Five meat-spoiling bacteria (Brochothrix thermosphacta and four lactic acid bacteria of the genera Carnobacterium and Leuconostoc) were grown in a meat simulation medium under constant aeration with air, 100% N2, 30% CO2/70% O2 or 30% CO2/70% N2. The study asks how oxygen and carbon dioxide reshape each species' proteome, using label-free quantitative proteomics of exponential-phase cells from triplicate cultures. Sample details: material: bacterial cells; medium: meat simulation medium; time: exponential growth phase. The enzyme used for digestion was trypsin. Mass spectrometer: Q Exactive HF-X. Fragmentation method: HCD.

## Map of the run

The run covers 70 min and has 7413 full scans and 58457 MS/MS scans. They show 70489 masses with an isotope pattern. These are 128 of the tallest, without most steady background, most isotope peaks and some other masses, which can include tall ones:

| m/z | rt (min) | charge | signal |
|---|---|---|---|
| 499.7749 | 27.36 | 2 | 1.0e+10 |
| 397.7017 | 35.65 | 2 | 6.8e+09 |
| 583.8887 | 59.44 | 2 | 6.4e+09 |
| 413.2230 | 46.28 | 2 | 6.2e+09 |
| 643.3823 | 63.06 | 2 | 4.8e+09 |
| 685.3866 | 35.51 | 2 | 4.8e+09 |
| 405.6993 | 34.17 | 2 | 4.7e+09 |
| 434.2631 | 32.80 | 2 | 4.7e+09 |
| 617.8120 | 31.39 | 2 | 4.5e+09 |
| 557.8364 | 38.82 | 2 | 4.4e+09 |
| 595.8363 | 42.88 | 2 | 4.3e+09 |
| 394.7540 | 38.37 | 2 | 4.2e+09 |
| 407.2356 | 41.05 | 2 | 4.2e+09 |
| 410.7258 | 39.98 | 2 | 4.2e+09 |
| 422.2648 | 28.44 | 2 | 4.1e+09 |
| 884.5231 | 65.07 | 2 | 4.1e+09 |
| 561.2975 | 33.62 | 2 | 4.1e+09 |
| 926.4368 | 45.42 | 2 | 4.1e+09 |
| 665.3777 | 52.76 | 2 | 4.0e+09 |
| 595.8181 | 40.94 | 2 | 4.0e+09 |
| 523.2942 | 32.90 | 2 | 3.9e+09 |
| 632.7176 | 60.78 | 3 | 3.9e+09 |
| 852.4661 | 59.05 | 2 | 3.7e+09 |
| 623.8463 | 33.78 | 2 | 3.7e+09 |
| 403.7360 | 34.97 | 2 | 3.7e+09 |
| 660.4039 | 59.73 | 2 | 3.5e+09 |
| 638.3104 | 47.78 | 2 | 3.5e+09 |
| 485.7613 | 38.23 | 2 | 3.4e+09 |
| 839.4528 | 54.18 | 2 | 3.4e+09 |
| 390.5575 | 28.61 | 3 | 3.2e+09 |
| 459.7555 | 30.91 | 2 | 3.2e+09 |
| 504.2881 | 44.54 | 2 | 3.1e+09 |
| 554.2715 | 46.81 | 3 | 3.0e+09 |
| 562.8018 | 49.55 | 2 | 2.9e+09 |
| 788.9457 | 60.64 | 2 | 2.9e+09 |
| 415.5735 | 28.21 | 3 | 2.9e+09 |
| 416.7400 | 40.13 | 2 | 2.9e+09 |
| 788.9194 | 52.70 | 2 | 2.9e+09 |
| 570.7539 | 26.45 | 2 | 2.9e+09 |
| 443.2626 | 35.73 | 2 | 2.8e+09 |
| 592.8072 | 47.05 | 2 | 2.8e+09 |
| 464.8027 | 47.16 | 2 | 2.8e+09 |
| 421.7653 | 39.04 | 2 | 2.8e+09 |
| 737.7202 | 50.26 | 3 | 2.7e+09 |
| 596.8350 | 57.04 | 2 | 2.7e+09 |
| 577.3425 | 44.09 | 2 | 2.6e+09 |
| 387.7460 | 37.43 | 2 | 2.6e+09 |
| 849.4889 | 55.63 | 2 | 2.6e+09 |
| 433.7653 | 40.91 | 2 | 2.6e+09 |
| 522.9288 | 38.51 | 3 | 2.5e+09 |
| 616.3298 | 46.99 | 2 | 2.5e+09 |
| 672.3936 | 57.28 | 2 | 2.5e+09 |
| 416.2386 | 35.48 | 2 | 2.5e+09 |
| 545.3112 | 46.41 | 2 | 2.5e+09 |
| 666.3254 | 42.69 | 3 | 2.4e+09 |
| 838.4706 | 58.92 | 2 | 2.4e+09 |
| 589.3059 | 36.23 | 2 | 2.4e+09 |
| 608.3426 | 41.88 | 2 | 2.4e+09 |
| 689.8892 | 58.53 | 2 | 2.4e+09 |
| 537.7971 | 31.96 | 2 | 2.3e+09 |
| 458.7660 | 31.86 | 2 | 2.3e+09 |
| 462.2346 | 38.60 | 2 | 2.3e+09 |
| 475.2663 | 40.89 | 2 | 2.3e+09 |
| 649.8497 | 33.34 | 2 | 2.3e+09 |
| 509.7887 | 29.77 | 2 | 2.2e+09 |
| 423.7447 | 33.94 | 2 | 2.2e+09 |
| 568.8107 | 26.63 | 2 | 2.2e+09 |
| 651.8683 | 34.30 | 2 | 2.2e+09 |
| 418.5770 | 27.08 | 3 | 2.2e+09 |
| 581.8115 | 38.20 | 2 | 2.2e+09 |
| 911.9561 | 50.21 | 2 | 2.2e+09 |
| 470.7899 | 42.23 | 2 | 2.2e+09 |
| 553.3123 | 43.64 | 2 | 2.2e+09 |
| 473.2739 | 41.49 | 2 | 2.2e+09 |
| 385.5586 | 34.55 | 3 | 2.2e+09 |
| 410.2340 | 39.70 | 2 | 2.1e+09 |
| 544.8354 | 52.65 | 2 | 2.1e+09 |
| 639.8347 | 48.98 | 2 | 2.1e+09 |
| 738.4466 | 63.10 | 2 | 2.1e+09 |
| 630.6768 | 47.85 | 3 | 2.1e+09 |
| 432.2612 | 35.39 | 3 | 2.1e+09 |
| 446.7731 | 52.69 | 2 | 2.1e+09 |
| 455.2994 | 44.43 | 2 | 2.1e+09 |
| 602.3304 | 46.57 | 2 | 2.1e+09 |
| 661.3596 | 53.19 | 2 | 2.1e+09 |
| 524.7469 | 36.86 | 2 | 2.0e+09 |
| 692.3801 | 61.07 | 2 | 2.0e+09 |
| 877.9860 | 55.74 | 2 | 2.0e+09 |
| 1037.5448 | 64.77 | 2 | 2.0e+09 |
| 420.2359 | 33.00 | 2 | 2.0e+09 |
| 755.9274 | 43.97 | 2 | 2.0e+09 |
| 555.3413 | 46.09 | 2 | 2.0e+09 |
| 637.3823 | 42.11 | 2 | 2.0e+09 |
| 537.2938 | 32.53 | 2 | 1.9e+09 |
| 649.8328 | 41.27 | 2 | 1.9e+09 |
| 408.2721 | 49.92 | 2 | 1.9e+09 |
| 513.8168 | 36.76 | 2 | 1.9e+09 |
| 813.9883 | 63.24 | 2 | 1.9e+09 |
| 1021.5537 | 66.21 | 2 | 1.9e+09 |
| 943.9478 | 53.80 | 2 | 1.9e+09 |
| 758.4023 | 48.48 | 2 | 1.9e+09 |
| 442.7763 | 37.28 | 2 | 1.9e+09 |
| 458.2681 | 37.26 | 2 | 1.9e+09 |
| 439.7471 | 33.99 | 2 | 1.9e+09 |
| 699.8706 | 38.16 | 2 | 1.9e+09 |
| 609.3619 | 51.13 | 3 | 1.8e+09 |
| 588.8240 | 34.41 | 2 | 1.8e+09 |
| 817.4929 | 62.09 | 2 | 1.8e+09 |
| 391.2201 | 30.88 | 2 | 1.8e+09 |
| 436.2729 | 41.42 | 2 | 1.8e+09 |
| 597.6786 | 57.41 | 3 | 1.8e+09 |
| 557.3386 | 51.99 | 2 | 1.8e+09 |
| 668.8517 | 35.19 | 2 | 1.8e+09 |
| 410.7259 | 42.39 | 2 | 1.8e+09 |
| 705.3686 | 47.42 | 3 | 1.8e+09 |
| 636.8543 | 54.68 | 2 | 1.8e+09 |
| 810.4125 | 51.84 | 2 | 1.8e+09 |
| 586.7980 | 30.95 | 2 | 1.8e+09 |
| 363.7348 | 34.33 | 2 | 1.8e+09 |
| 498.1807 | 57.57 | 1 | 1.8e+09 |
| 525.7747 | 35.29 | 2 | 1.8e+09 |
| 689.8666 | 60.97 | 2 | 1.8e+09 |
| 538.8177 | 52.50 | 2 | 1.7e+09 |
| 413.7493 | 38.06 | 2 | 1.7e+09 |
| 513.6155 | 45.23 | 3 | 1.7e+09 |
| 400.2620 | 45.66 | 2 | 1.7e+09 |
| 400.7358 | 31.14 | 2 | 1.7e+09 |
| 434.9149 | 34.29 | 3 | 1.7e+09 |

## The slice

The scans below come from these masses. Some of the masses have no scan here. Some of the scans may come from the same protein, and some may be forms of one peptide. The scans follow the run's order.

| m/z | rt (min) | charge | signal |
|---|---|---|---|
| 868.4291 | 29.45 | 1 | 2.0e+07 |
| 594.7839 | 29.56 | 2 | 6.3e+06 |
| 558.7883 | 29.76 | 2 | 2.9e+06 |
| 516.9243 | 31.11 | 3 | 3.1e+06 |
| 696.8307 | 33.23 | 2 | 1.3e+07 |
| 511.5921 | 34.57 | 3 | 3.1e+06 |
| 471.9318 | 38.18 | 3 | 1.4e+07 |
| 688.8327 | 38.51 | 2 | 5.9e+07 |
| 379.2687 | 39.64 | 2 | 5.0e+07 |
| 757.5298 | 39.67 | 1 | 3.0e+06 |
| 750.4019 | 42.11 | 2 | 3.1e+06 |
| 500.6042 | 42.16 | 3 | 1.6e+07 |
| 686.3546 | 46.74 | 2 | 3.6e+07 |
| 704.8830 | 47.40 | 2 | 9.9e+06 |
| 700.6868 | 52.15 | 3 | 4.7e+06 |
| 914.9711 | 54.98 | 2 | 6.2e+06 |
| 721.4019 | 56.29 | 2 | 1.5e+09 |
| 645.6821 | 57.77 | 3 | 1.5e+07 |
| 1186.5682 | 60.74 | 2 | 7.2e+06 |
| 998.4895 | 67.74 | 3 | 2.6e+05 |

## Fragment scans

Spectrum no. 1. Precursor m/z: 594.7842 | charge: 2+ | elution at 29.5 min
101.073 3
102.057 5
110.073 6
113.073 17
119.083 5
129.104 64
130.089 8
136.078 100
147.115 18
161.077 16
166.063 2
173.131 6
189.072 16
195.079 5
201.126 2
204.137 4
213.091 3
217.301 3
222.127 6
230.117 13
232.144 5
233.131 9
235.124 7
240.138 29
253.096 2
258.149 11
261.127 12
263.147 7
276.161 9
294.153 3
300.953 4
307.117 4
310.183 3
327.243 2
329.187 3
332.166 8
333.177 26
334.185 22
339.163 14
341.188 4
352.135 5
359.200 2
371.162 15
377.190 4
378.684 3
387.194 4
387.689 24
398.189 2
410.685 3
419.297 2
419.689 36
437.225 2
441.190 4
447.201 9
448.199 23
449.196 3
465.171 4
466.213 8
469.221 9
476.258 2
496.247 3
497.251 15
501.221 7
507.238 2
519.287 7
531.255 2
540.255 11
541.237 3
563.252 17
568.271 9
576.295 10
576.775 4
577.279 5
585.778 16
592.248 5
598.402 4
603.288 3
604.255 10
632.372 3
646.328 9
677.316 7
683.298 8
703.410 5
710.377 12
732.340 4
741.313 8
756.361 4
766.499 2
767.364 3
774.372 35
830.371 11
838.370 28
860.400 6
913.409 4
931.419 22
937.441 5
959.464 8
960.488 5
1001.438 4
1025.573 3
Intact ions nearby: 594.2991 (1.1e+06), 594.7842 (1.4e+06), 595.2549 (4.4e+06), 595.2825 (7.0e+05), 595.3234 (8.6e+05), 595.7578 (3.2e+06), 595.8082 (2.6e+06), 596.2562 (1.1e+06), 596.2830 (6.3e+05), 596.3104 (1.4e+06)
Interpretation: EKTFDYEEK (prob. 0.99)
Source protein: Membrane protein FxsA (BTBSAS_10202, A0A1D2JZX8)
Ion assignments: 102.057: a_1 | 129.104: y_1-H2O | 130.089: y_1-NH3 | 136.078: Imm-Y | 147.115: y_1 | 240.138: b_2-H2O | 258.149: b_2 | 276.161: y_2 | 341.188: b_3-H2O | 359.200: b_3 | 387.194: y_3-H2O | 448.199: b_7-H2O++ | 466.213: y_7++ | 568.271: y_4 | 585.778: p-H2O++ | 603.288: b_5-H2O | 683.298: y_5 | 830.371: y_6 | 913.409: b_7 | 931.419: y_7
Likely co-fragmented peptide: GMYPHYM[+15.9949]M[+15.9949]K, charge 2, m/z 595.25; its peaks: 189.072: b_2 | 294.153: y_2 | 352.135: b_3 | 441.190: y_3 | 449.196: b_4 | 604.255: y_4 | 741.313: y_5 | 838.370: y_6 | 1001.438: y_7

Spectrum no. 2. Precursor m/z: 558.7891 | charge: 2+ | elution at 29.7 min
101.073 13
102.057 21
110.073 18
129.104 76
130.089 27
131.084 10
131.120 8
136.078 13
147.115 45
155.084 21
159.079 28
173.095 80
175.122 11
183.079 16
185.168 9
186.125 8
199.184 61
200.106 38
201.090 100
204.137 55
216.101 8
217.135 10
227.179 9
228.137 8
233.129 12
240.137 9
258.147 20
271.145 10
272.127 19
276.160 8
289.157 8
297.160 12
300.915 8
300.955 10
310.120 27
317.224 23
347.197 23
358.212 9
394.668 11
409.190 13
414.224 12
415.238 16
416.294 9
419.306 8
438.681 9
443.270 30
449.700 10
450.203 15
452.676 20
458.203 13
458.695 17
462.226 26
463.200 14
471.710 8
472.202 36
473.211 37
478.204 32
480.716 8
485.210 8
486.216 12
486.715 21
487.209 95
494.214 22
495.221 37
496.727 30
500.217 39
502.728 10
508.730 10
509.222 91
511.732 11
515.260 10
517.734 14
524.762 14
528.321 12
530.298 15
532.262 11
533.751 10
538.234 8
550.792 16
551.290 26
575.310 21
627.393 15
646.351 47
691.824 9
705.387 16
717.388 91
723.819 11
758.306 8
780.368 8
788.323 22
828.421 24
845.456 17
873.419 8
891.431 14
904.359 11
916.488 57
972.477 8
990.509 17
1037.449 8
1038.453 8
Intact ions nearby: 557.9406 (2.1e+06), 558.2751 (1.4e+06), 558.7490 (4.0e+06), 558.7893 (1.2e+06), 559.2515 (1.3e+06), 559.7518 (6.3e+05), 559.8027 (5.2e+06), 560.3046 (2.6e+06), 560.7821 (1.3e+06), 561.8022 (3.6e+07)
Interpretation: AEAQAALDAEK (prob. 0.99)
Source protein: Membrane protein insertase YidC (oxaAA, A0A2X0SB37)
Ion assignments: 101.073: Imm-Q | 102.057: Imm-E | 129.104: y_1-H2O | 130.089: y_1-NH3 | 147.115: y_1 | 173.095: a_2 | 183.079: b_2-H2O | 201.090: b_2 | 258.147: y_2-H2O | 271.145: internal-AQA | 272.127: b_3 | 276.160: y_2 | 347.197: y_3 | 414.224: y_8-H2O++ | 462.226: y_4 | 575.310: y_5 | 646.351: y_6 | 717.388: y_7 | 828.421: y_8-NH3 | 845.456: y_8 | 916.488: y_9

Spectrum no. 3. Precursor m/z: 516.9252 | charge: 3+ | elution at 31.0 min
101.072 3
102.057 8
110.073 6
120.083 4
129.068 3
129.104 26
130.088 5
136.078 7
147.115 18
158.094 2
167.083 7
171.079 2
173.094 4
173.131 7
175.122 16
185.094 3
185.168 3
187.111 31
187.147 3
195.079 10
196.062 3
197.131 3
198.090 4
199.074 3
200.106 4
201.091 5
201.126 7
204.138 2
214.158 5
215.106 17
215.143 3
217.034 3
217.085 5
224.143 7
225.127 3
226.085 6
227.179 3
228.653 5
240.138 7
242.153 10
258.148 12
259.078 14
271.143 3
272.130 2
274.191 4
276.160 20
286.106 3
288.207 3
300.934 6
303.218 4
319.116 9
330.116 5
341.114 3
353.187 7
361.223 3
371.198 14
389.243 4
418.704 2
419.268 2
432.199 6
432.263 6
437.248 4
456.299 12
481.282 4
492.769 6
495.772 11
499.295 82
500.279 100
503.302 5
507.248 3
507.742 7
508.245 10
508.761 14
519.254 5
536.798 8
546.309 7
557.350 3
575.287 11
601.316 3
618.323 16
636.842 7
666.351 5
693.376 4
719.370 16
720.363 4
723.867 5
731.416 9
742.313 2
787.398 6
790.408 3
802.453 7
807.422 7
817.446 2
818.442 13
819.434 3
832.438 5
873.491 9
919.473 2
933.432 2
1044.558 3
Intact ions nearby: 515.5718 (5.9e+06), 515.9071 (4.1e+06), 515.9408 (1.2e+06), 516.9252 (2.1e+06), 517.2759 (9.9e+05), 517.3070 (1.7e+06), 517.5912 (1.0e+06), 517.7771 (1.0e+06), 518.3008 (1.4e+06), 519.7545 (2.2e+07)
Interpretation: EM[+15.9949]AEAQAALDAEKR (prob. 0.99)
Source protein: Membrane protein insertase YidC (oxaAA, A0A2X0SB37)
Ion assignments: 101.072: Imm-Q | 102.057: a_1 | 158.094: y_1-NH3 | 175.122: y_1 | 259.078: b_2-H2O | 303.218: y_2 | 330.116: b_3-H2O | 432.263: y_3 | 437.248: y_8++ | 492.769: y_9-NH3++ | 503.302: y_4 | 536.798: y_10++ | 601.316: y_11++ | 618.323: y_5 | 636.842: y_12++ | 731.416: y_6 | 802.453: y_7 | 873.491: y_8

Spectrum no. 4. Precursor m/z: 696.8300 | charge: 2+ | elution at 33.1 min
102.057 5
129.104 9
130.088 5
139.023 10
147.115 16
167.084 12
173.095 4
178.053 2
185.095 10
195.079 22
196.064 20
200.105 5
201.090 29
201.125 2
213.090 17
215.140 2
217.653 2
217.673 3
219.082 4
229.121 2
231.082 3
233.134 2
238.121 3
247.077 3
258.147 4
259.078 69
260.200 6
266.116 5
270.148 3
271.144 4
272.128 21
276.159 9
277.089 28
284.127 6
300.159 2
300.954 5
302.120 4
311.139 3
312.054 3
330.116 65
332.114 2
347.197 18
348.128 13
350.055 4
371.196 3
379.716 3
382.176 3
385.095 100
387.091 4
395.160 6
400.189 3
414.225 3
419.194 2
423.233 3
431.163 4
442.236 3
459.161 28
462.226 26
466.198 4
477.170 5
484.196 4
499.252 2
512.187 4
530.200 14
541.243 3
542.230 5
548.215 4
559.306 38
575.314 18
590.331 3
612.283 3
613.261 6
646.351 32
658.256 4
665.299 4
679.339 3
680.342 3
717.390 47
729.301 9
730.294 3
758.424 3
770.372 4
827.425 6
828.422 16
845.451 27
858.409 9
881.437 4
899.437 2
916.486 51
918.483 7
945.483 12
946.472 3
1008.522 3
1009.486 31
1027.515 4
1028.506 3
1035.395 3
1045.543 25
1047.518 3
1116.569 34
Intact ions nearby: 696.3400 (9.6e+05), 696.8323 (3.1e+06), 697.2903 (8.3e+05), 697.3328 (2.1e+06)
Relative to scan 3, the neutral mass is about 156.11 Da lighter. Shifted by that mass: scan 3's y_2 to 147.115 (y_1 here), y_3 to 276.159 (y_2 here), y_4 to 347.197 (y_3 here), y_5 to 462.226 (y_4 here), y_6 to 575.314 (y_5 here).
Interpretation: EM[+15.9949]AEAQAALDAEK (prob. 0.99)
Source protein: Membrane protein insertase YidC (oxaAA, A0A2X0SB37)
Ion assignments: 102.057: a_1 | 129.104: y_1-H2O | 130.088: y_1-NH3 | 147.115: y_1 | 173.095: internal-AE-CO | 200.105: internal-AQ | 201.090: internal-AE | 201.125: internal-LD-CO | 213.090: b_2-CH4SO | 219.082: internal-M[+15.9949]A | 229.121: internal-LD | 258.147: y_2-H2O | 259.078: b_2-H2O | 271.144: internal-AQA | 272.128: internal-AEA | 276.159: y_2 | 277.089: b_2 | 284.127: b_3-CH4SO | 300.159: internal-ALD | 330.116: b_3-H2O | 347.197: y_3 | 348.128: b_3 | 371.196: internal-AALD | 400.189: internal-AEAQ | 414.225: y_8-H2O++ | 423.233: y_8++ | 459.161: b_4-H2O | 462.226: y_4 | 477.170: b_4 | 530.200: b_5-H2O | 548.215: b_5 | 575.314: y_5 | 646.351: y_6 | 658.256: b_6-H2O | 717.390: y_7 | 729.301: b_7-H2O | 828.422: y_8-NH3 | 845.451: y_8 | 916.486: y_9 | 1027.515: y_10-H2O | 1028.506: y_10-NH3 | 1116.569: y_11

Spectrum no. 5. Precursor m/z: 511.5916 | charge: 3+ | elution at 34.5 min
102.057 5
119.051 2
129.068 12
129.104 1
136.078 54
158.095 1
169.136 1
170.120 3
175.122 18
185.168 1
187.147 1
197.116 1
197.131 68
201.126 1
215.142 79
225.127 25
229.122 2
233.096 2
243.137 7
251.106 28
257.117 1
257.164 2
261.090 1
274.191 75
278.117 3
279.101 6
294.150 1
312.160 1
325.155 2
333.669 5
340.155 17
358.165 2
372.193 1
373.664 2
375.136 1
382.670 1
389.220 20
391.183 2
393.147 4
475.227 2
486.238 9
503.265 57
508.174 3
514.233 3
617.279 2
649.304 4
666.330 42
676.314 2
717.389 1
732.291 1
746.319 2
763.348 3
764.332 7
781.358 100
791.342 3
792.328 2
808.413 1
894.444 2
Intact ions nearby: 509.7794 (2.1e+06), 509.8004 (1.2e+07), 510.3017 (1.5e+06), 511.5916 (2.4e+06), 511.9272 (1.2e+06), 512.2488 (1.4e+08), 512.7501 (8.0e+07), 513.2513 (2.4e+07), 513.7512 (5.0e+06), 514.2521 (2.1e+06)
Interpretation: unassigned

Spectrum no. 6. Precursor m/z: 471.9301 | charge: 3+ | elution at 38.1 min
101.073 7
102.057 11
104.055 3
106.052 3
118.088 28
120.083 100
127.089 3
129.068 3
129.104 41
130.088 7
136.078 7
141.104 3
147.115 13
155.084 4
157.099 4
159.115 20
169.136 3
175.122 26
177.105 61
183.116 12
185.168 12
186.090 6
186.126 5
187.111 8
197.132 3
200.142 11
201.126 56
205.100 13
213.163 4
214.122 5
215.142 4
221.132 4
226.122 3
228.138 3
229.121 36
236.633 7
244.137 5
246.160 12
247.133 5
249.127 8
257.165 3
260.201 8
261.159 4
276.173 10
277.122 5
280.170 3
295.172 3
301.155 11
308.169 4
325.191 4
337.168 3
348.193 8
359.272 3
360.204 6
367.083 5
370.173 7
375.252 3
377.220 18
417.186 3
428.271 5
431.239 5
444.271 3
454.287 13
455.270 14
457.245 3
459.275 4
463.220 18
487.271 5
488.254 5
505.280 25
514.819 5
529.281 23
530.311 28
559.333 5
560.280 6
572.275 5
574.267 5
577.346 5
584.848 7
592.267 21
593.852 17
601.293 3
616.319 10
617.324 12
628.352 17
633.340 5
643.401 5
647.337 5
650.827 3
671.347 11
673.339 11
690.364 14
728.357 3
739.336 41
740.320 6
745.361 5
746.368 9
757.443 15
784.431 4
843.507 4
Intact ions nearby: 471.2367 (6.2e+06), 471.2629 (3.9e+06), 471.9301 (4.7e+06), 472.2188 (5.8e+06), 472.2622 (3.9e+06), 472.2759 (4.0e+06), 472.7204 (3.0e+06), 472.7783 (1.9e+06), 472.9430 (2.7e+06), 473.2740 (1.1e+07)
Interpretation: FKVTTFGQQTTR (prob. 0.99)
Source protein: Membrane protein FxsA (BTBSAS_10202, A0A1D2JZX8)
Ion assignments: 101.073: Imm-Q | 120.083: Imm-F | 175.122: y_1 | 244.137: y_4-H2O++ | 276.173: b_2 | 280.170: b_5-H2O++ | 308.169: y_5-H2O++ | 337.168: y_6-NH3++ | 377.220: y_3 | 487.271: y_4-H2O | 488.254: y_4-NH3 | 505.280: y_4 | 559.333: b_5-H2O | 577.346: b_5 | 616.319: y_5-NH3 | 633.340: y_5 | 673.339: y_6-NH3 | 690.364: y_6
Likely co-fragmented peptide: GFFEDSNK, charge 2, m/z 472.22; its peaks: 147.115: y_1 | 205.100: b_2 | 261.159: y_2 | 348.193: y_3 | 463.220: y_4 | 592.267: y_5 | 739.336: y_6

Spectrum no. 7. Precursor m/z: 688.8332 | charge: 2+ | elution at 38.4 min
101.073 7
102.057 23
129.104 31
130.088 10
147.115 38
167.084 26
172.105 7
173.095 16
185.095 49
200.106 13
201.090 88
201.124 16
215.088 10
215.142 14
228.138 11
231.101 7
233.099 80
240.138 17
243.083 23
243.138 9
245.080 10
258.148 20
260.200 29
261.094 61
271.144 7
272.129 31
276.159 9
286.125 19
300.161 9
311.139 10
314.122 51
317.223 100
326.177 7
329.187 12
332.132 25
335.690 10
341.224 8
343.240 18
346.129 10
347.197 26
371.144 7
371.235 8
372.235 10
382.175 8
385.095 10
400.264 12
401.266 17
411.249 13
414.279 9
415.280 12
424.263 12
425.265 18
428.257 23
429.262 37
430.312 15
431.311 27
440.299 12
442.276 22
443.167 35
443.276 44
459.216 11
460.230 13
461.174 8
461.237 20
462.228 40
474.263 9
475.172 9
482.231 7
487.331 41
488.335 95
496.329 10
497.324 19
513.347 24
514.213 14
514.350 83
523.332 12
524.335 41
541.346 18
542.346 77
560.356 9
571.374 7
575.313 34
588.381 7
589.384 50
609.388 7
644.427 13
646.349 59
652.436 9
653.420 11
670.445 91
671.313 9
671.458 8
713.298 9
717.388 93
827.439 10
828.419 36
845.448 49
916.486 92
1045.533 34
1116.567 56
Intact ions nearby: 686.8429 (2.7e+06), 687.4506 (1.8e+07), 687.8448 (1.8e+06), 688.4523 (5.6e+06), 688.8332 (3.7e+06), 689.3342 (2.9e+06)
Compared with scan 4, this peptide measures about 15.99 Da lighter. The peaks in common include that scan's y_3, y_4, y_5, y_6, y_7, y_8, y_9 and y_11. Moved by the same mass: that scan's b_2 to 261.094, b_3 to 332.132, b_4 to 461.174.
Interpretation: EMAEAQAALDAEK (prob. 0.99)
Source protein: Membrane protein insertase YidC (oxaAA, A0A2X0SB37)
Ion assignments: 101.073: Imm-Q | 102.057: a_1 | 129.104: y_1-H2O | 130.088: y_1-NH3 | 147.115: y_1 | 233.099: a_2 | 243.083: b_2-H2O | 258.148: y_2-H2O | 261.094: b_2 | 271.144: internal-AQA | 272.129: internal-AEA | 276.159: y_2 | 300.161: internal-ALD | 314.122: b_3-H2O | 329.187: y_3-H2O | 332.132: b_3 | 347.197: y_3 | 443.167: b_4-H2O | 461.174: b_4 | 462.228: y_4 | 575.313: y_5 | 646.349: y_6 | 713.298: b_7-H2O | 717.388: y_7 | 827.439: y_8-H2O | 828.419: y_8-NH3 | 845.448: y_8 | 916.486: y_9 | 1045.533: y_10 | 1116.567: y_11

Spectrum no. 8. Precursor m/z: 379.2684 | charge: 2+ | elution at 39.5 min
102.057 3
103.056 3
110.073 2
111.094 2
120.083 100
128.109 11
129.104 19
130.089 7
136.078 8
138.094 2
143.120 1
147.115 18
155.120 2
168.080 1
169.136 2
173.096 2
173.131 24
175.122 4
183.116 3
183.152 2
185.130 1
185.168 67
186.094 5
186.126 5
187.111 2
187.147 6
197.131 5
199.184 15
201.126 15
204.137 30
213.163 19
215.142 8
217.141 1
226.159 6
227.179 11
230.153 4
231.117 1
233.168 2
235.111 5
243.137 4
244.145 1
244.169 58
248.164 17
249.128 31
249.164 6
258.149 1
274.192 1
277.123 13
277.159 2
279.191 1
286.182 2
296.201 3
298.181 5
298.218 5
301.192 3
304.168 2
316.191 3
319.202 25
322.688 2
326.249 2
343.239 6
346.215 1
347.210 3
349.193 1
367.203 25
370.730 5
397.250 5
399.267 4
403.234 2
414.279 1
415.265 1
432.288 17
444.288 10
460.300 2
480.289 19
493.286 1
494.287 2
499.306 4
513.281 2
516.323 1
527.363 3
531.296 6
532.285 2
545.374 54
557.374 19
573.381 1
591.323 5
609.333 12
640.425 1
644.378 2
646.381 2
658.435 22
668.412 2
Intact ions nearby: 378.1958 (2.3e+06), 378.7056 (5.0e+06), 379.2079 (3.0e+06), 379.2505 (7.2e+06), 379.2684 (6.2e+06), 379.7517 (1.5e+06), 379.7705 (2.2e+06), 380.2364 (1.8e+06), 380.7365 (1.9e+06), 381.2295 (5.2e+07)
Interpretation: VIIIATK (prob. 0.99)
Source protein: Probable GTP-binding protein EngB (engB, A0A1D2KQB9)
Ion assignments: 129.104: y_1-H2O | 130.089: y_1-NH3 | 147.115: y_1 | 185.168: a_2 | 213.163: b_2 | 230.153: y_2-H2O | 248.164: y_2 | 286.182: internal-IAT | 298.218: internal-IIA | 301.192: y_3-H2O | 319.202: y_3 | 326.249: b_3 | 399.267: internal-IIAT | 414.279: y_4-H2O | 415.265: y_4-NH3 | 432.288: y_4 | 527.363: y_5-H2O | 545.374: y_5

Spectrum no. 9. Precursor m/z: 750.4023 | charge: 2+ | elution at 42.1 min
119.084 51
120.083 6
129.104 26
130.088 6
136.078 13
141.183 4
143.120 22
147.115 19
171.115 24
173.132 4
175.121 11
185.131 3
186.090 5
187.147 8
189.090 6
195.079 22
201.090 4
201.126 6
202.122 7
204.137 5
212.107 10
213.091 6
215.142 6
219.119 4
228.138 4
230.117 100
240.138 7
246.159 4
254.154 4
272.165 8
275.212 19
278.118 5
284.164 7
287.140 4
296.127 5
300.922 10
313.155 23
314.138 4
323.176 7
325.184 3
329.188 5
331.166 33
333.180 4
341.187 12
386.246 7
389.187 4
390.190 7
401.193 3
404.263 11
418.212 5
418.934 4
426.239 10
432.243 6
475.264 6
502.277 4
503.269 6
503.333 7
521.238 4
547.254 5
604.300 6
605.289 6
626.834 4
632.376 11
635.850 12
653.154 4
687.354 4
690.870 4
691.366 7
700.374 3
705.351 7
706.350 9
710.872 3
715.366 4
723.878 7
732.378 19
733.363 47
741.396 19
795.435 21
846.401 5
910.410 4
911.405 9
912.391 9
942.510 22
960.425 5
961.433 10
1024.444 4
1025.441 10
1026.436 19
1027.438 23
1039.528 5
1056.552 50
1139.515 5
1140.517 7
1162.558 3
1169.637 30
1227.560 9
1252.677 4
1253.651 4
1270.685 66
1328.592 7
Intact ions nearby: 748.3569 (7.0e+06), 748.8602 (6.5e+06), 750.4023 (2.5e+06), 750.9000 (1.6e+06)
Interpretation: TQTLNFYEVEKK (prob. 0.99)
Source protein: Probable GTP-binding protein EngB (engB, A0A1D2KQB9)
Ion assignments: 120.083: Imm-F | 129.104: y_1-H2O | 130.088: y_1-NH3 | 136.078: Imm-Y | 147.115: y_1 | 187.147: internal-TL-CO | 202.122: a_2 | 212.107: b_2-H2O | 213.091: b_2-NH3 | 215.142: internal-TL | 228.138: internal-LN | 230.117: b_2 | 275.212: y_2 | 313.155: b_3-H2O | 314.138: b_3-NH3 | 329.188: internal-TLN | 331.166: b_3 | 386.246: y_3-H2O | 426.239: b_4-H2O | 632.376: y_5 | 635.850: y_10++ | 687.354: b_6-H2O | 690.870: y_11-H2O++ | 691.366: y_11-NH3++ | 741.396: p-H2O++ | 795.435: y_6 | 942.510: y_7 | 1039.528: y_8-NH3 | 1056.552: y_8 | 1169.637: y_9 | 1252.677: y_10-H2O | 1253.651: y_10-NH3 | 1270.685: y_10

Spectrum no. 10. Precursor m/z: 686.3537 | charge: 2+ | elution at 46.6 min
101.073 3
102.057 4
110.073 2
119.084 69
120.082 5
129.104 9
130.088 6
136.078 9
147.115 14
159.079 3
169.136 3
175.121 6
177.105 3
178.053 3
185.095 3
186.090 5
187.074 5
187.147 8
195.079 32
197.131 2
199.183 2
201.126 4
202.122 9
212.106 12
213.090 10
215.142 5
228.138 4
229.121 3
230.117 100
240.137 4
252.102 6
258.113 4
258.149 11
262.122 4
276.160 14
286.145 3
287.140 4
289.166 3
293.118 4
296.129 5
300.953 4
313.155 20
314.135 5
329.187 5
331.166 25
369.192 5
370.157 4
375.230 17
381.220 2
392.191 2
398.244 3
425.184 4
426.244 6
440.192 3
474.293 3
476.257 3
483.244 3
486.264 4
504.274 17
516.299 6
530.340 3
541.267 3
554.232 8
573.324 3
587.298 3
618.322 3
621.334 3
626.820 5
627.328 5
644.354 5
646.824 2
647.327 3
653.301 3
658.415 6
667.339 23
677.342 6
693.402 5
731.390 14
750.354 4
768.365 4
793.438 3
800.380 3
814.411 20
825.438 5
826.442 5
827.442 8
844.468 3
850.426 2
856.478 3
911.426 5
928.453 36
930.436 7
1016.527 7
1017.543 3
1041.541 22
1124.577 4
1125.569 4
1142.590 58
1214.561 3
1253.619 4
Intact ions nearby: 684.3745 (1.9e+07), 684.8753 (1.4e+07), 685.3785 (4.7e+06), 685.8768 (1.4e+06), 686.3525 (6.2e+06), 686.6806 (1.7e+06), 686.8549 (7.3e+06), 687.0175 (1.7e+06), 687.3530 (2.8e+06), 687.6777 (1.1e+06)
Relative to scan 9, this peptide measures about 128.10 Da lighter. Recurring here: scan 9's b_2, b_3 and y_1. Moved by the same mass: that scan's y_5 to 504.274 (y_4 here), y_6 to 667.339 (y_5 here), y_7 to 814.411 (y_6 here), y_8 to 928.453 (y_7 here), y_9 to 1041.541 (y_8 here).
Interpretation: TQTLNFYEVEK (prob. 0.99)
Source protein: Probable GTP-binding protein EngB (engB, A0A1D2KQB9)
Ion assignments: 101.073: Imm-Q | 102.057: Imm-E | 120.082: Imm-F | 129.104: y_1-H2O | 130.088: y_1-NH3 | 136.078: Imm-Y | 147.115: y_1 | 187.147: internal-TL-CO | 197.131: internal-TL-H2O | 201.126: internal-EV-CO | 202.122: a_2 | 212.106: b_2-H2O | 213.090: b_2-NH3 | 215.142: internal-TL | 228.138: internal-LN | 229.121: internal-EV | 230.117: b_2 | 258.149: y_2-H2O | 262.122: internal-NF | 276.160: y_2 | 293.118: internal-YE | 313.155: b_3-H2O | 329.187: internal-TLN | 331.166: b_3 | 375.230: y_3 | 426.244: b_4-H2O | 476.257: internal-TLNF | 486.264: y_4-H2O | 504.274: y_4 | 541.267: b_5-NH3 | 554.232: internal-NFYE | 626.820: y_10-H2O++ | 627.328: y_10-H2O++ 13C | 667.339: y_5 | 677.342: p-H2O++ | 814.411: y_6 | 850.426: b_7-H2O | 911.426: y_7-NH3 | 928.453: y_7 | 1041.541: y_8 | 1124.577: y_9-H2O | 1125.569: y_9-NH3 | 1142.590: y_9 | 1253.619: y_10-NH3

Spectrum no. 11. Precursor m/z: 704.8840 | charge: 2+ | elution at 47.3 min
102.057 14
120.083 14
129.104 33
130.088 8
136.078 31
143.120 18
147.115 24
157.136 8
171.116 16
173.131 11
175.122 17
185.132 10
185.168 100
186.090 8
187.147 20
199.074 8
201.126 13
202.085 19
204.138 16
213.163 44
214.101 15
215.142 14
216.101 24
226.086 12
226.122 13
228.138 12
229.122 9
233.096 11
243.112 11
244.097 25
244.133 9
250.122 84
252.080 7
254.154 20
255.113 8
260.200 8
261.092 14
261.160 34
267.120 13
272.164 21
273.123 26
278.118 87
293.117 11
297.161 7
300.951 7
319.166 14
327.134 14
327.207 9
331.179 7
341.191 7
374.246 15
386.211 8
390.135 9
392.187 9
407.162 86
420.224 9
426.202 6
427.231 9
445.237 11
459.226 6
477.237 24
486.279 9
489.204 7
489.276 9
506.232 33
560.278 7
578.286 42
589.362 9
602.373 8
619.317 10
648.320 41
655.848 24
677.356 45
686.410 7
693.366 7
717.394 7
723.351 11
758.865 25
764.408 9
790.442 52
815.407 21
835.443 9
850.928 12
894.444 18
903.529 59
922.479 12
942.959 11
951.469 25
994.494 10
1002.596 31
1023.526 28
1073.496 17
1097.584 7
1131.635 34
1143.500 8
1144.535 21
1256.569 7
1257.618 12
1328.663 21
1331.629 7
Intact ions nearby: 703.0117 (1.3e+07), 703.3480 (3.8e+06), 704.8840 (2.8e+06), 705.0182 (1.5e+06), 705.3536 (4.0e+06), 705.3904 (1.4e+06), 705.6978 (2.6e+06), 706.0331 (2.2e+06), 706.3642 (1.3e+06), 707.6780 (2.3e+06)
Interpretation: M[+15.9949]KTELLTSNDIK (prob. 0.80) or NYEVIIVTGTNGK isolated at M+1 (prob. 0.05)
Source protein: Threonylcarbamoyl-AMP synthase (KIJ12_00740, A0A9Q3SVI4, Leuconostoc gasicomitatum), if the peptide is right
Ion assignments, assuming the first: 102.057: Imm-E | 129.104: y_1-H2O | 130.088: y_1-NH3 | 147.115: y_1 | 260.200: y_2 | 489.204: b_4-NH3 | 489.276: y_4 | 506.232: b_4 | 619.317: b_5 | 677.356: y_6 | 790.442: y_7 | 903.529: y_8

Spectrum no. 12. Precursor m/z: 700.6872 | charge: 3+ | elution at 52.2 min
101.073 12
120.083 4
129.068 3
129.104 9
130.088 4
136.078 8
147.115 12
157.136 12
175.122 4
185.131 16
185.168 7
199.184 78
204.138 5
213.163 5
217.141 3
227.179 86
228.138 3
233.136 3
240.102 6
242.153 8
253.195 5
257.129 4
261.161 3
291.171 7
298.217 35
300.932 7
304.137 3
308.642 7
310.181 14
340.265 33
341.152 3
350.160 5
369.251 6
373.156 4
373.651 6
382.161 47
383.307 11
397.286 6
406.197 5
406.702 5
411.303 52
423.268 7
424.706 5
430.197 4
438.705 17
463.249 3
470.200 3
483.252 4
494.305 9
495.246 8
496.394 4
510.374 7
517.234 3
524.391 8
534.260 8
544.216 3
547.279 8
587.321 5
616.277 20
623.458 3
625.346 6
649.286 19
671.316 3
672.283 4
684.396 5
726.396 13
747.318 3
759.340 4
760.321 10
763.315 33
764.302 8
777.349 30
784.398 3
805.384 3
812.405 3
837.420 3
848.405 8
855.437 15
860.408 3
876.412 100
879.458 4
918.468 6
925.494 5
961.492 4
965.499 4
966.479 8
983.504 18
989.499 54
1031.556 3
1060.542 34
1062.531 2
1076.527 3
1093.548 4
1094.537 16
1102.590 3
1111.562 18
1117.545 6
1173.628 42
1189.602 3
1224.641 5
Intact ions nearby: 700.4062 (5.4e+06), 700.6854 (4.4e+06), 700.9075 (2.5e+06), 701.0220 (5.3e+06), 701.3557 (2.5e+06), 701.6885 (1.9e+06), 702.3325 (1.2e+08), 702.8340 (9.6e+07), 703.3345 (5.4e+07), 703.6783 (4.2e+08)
Interpretation: DRDTQM[+15.9949]LLQQETMALYK (prob. 0.99)
Source protein: Membrane protein insertase YidC (oxaAA, A0A2X0SB37)
Ion assignments: 101.073: Imm-Q | 129.104: y_1-H2O | 130.088: y_1-NH3 | 136.078: Imm-Y | 147.115: y_1 | 304.137: internal-TMA | 308.642: b_5++ | 310.181: y_2 | 373.156: b_6-H2O++ | 373.651: b_6-NH3++ | 382.161: b_6++ | 423.268: y_3 | 438.705: b_7++ | 483.252: y_8-H2O++ | 494.305: y_4 | 495.246: b_8++ | 547.279: y_9-H2O++ | 616.277: b_5 | 625.346: y_5 | 726.396: y_6 | 763.315: b_6 | 812.405: b_7-CH4SO | 855.437: y_7 | 965.499: y_8-H2O | 966.479: y_8-NH3 | 983.504: y_8 | 1093.548: y_9-H2O | 1094.537: y_9-NH3 | 1111.562: y_9 | 1117.545: b_9 | 1224.641: y_10
Likely co-fragmented peptide: LILAIVQDQDSGK, charge 2, m/z 700.40; its peaks: 204.138: y_2 | 227.179: b_2 | 291.171: y_3 | 340.265: b_3 | 406.197: y_4 | 411.303: b_4 | 524.391: b_5 | 534.260: y_5 | 623.458: b_6 | 649.286: y_6 | 777.349: y_7 | 989.499: y_9 | 1060.542: y_10 | 1173.628: y_11

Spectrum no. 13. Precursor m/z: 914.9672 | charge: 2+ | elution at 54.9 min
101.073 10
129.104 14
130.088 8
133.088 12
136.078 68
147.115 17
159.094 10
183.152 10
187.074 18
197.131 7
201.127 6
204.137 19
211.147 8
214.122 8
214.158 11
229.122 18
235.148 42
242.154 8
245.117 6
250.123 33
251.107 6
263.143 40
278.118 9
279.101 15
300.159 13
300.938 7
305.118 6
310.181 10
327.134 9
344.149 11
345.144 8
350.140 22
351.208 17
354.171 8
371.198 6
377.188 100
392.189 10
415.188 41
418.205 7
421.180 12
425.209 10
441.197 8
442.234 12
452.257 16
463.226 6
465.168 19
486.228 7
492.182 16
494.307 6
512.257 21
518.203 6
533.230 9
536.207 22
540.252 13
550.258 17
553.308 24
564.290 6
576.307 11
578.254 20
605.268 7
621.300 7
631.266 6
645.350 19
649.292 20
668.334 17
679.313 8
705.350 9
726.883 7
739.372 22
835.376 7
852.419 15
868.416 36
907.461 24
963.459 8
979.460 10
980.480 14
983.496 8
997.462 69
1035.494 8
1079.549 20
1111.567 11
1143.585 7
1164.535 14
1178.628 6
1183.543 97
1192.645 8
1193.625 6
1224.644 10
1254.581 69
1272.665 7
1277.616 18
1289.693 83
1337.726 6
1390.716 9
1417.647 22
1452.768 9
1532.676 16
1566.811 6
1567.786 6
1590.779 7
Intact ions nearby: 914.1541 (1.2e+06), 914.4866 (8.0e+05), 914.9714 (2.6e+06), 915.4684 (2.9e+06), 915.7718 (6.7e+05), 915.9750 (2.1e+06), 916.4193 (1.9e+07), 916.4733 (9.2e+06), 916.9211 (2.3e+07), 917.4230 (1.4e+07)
Against scan 12, the neutral mass is about 271.12 Da lighter. Shared peaks include scan 12's y_1, y_2, y_4, y_8, y_9 and y_10.
Interpretation: DTQM[+15.9949]LLQQETMALYK (prob. 0.90)
Source protein: Membrane protein insertase YidC (oxaAA, A0A2X0SB37)
Ion assignments: 101.073: Imm-Q | 129.104: y_1-H2O | 130.088: y_1-NH3 | 136.078: Imm-Y | 147.115: y_1 | 310.181: y_2 | 327.134: b_3-H2O | 345.144: b_3 | 492.182: b_4 | 494.307: y_4 | 605.268: b_5 | 983.496: y_8 | 1111.567: y_9 | 1224.644: y_10 | 1337.726: y_11

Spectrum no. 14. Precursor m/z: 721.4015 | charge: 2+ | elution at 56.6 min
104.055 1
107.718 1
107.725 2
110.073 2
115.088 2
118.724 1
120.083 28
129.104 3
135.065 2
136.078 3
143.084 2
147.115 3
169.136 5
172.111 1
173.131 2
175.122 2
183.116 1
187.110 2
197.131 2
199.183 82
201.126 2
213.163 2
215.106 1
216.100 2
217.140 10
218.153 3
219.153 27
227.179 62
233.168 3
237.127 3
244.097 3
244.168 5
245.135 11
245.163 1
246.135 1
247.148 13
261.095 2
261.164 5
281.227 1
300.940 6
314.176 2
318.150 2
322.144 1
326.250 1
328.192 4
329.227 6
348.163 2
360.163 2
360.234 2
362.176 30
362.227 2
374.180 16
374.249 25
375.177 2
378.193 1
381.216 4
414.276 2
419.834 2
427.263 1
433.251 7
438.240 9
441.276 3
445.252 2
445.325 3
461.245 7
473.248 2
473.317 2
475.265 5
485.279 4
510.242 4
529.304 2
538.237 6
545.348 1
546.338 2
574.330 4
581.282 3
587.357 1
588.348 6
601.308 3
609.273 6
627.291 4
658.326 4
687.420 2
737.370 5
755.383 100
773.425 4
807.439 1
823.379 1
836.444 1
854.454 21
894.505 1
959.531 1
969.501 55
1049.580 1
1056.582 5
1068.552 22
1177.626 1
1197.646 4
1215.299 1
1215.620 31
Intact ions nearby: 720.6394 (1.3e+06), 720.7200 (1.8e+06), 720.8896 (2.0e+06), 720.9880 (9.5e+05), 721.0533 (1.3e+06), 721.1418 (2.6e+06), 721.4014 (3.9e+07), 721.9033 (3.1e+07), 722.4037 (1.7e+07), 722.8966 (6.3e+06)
Interpretation: LIFVDVPGYGYAK (prob. 0.99)
Source protein: Probable GTP-binding protein EngB (engB, A0A1D2KQB9)
Ion assignments: 120.083: Imm-F | 129.104: y_1-H2O | 136.078: Imm-Y | 147.115: y_1 | 169.136: internal-VP-CO | 187.110: internal-VD-CO | 197.131: internal-VP | 199.183: a_2 | 201.126: y_2-NH3 | 215.106: internal-VD | 218.153: y_2 | 219.153: internal-FV-CO | 227.179: b_2 | 233.168: internal-IF-CO | 247.148: internal-FV | 261.164: internal-IF | 314.176: internal-VDV | 318.150: internal-PGY | 360.234: internal-IFV | 362.176: internal-FVD | 374.249: b_3 | 378.193: y_7++ | 381.216: y_3 | 438.240: y_4 | 445.325: a_4 | 461.245: internal-FVDV | 473.317: b_4 | 475.265: internal-IFVD | 538.237: internal-PGYGY | 588.348: b_5 | 601.308: y_5 | 609.273: internal-PGYGYA | 658.326: y_6 | 687.420: b_6 | 755.383: y_7 | 854.454: y_8 | 1068.552: y_10 | 1215.620: y_11

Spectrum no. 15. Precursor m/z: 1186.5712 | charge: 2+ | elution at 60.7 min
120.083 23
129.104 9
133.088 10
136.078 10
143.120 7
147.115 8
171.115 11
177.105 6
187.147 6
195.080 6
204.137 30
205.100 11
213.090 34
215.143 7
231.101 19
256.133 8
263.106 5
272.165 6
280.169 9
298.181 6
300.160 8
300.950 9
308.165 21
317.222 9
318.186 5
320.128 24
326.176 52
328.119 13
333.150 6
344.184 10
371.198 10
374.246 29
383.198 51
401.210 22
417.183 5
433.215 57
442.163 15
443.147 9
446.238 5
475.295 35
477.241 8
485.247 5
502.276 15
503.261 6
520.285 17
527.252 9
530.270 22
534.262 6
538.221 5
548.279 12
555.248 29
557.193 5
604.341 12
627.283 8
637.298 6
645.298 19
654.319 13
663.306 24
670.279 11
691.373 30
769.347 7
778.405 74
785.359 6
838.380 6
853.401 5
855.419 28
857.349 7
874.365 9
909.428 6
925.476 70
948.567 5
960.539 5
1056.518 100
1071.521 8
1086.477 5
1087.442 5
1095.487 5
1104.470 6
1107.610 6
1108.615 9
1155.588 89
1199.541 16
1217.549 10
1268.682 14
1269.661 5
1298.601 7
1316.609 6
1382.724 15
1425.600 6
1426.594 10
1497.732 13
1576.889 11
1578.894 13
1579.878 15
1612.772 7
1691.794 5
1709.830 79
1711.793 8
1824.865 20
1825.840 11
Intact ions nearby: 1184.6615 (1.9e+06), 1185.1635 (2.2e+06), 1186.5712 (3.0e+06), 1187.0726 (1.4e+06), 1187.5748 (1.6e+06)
Interpretation: ETLGFDPDDNIVMFSSETGLGK (prob. 0.99)
Source protein: Probable GTP-binding protein EngB (engB, A0A1D2KQB9)
Ion assignments: 120.083: Imm-F | 129.104: y_1-H2O | 143.120: internal-LG-CO | 147.115: y_1 | 171.115: internal-LG | 177.105: internal-GF-CO | 187.147: internal-TL-CO | 204.137: y_2 | 205.100: internal-GF | 213.090: b_2-H2O | 215.143: internal-TL | 231.101: b_2 | 263.106: internal-FD | 272.165: internal-TLG | 317.222: y_3 | 318.186: internal-LGF | 320.128: internal-GFD | 326.176: b_3-H2O | 328.119: internal-DPD | 344.184: b_3 | 374.246: y_4 | 383.198: b_4-H2O | 401.210: b_4 | 417.183: internal-GFDP | 433.215: internal-LGFD | 442.163: internal-PDDN | 443.147: internal-DPDD | 475.295: y_5 | 520.285: a_5 | 530.270: b_5-H2O | 548.279: b_5 | 555.248: internal-PDDNI | 604.341: y_6 | 645.298: b_6-H2O | 654.319: internal-PDDNIV | 663.306: b_6 | 691.373: y_7 | 778.405: y_8 | 855.419: y_16++ | 925.476: y_9 | 1056.518: y_10 | 1071.521: y_20++ | 1087.442: b_10-NH3 | 1104.470: b_10 | 1155.588: y_11 | 1199.541: b_11-H2O | 1217.549: b_11 | 1268.682: y_12 | 1298.601: b_12-H2O | 1316.609: b_12 | 1382.724: y_13 | 1612.772: y_15 | 1709.830: y_16 | 1824.865: y_17

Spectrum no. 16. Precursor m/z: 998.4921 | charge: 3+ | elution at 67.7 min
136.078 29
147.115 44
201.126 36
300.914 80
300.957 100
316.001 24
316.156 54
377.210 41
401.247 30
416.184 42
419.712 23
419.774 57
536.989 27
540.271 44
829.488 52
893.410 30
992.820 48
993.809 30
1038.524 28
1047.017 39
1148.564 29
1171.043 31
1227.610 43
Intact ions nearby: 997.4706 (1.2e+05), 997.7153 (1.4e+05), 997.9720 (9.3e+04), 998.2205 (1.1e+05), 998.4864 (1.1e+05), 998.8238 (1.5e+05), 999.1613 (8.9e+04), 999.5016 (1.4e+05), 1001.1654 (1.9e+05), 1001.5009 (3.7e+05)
Interpretation: no confident match

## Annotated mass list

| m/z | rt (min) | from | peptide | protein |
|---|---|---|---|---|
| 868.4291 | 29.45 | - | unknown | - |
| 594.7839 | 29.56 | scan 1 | EKTFDYEEK | Membrane protein FxsA (A0A1D2JZX8) |
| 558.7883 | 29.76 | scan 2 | AEAQAALDAEK | oxaAA |
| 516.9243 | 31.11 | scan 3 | EM[+15.9949]AEAQAALDAEKR | oxaAA |
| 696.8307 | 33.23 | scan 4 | EM[+15.9949]AEAQAALDAEK | oxaAA |
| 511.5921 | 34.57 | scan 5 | unknown | - |
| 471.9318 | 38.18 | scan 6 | FKVTTFGQQTTR | Membrane protein FxsA (A0A1D2JZX8) |
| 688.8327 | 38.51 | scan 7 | EMAEAQAALDAEK | oxaAA |
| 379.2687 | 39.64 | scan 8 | VIIIATK | engB |
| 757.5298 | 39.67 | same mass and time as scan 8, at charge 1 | VIIIATK | engB |
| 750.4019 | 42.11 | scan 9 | TQTLNFYEVEKK | engB |
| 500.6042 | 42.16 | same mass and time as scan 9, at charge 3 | TQTLNFYEVEKK | engB |
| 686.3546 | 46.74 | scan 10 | TQTLNFYEVEK | engB |
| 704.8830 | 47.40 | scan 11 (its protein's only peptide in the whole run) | M[+15.9949]KTELLTSNDIK (uncertain) | Threonylcarbamoyl-AMP synthase (A0A9Q3SVI4), if the peptide is right (rests on one peptide) |
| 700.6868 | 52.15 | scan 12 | DRDTQM[+15.9949]LLQQETMALYK | oxaAA |
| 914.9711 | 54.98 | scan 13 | DTQM[+15.9949]LLQQETMALYK | oxaAA |
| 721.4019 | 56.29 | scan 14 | LIFVDVPGYGYAK | engB |
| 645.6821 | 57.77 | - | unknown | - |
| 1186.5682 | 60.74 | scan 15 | ETLGFDPDDNIVMFSSETGLGK | engB |
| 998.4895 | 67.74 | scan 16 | unknown | - |

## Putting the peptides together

- Scans 1 and 6: 2 peptides of Membrane protein FxsA (BTBSAS_10202, A0A1D2JZX8). These scans cover residues 122-133 and 135-143 of its 143 residues.
- Scans 2, 3, 4, 7, 12 and 13: 5 peptides of Membrane protein insertase YidC (oxaAA, A0A2X0SB37). These scans cover residues 112-128 and 259-272 of its 295 residues.
- Scans 8, 9, 10, 14 and 15: 5 peptides of Probable GTP-binding protein EngB (engB, A0A1D2KQB9). These scans cover residues 59-83, 137-143 and 161-182 of its 193 residues.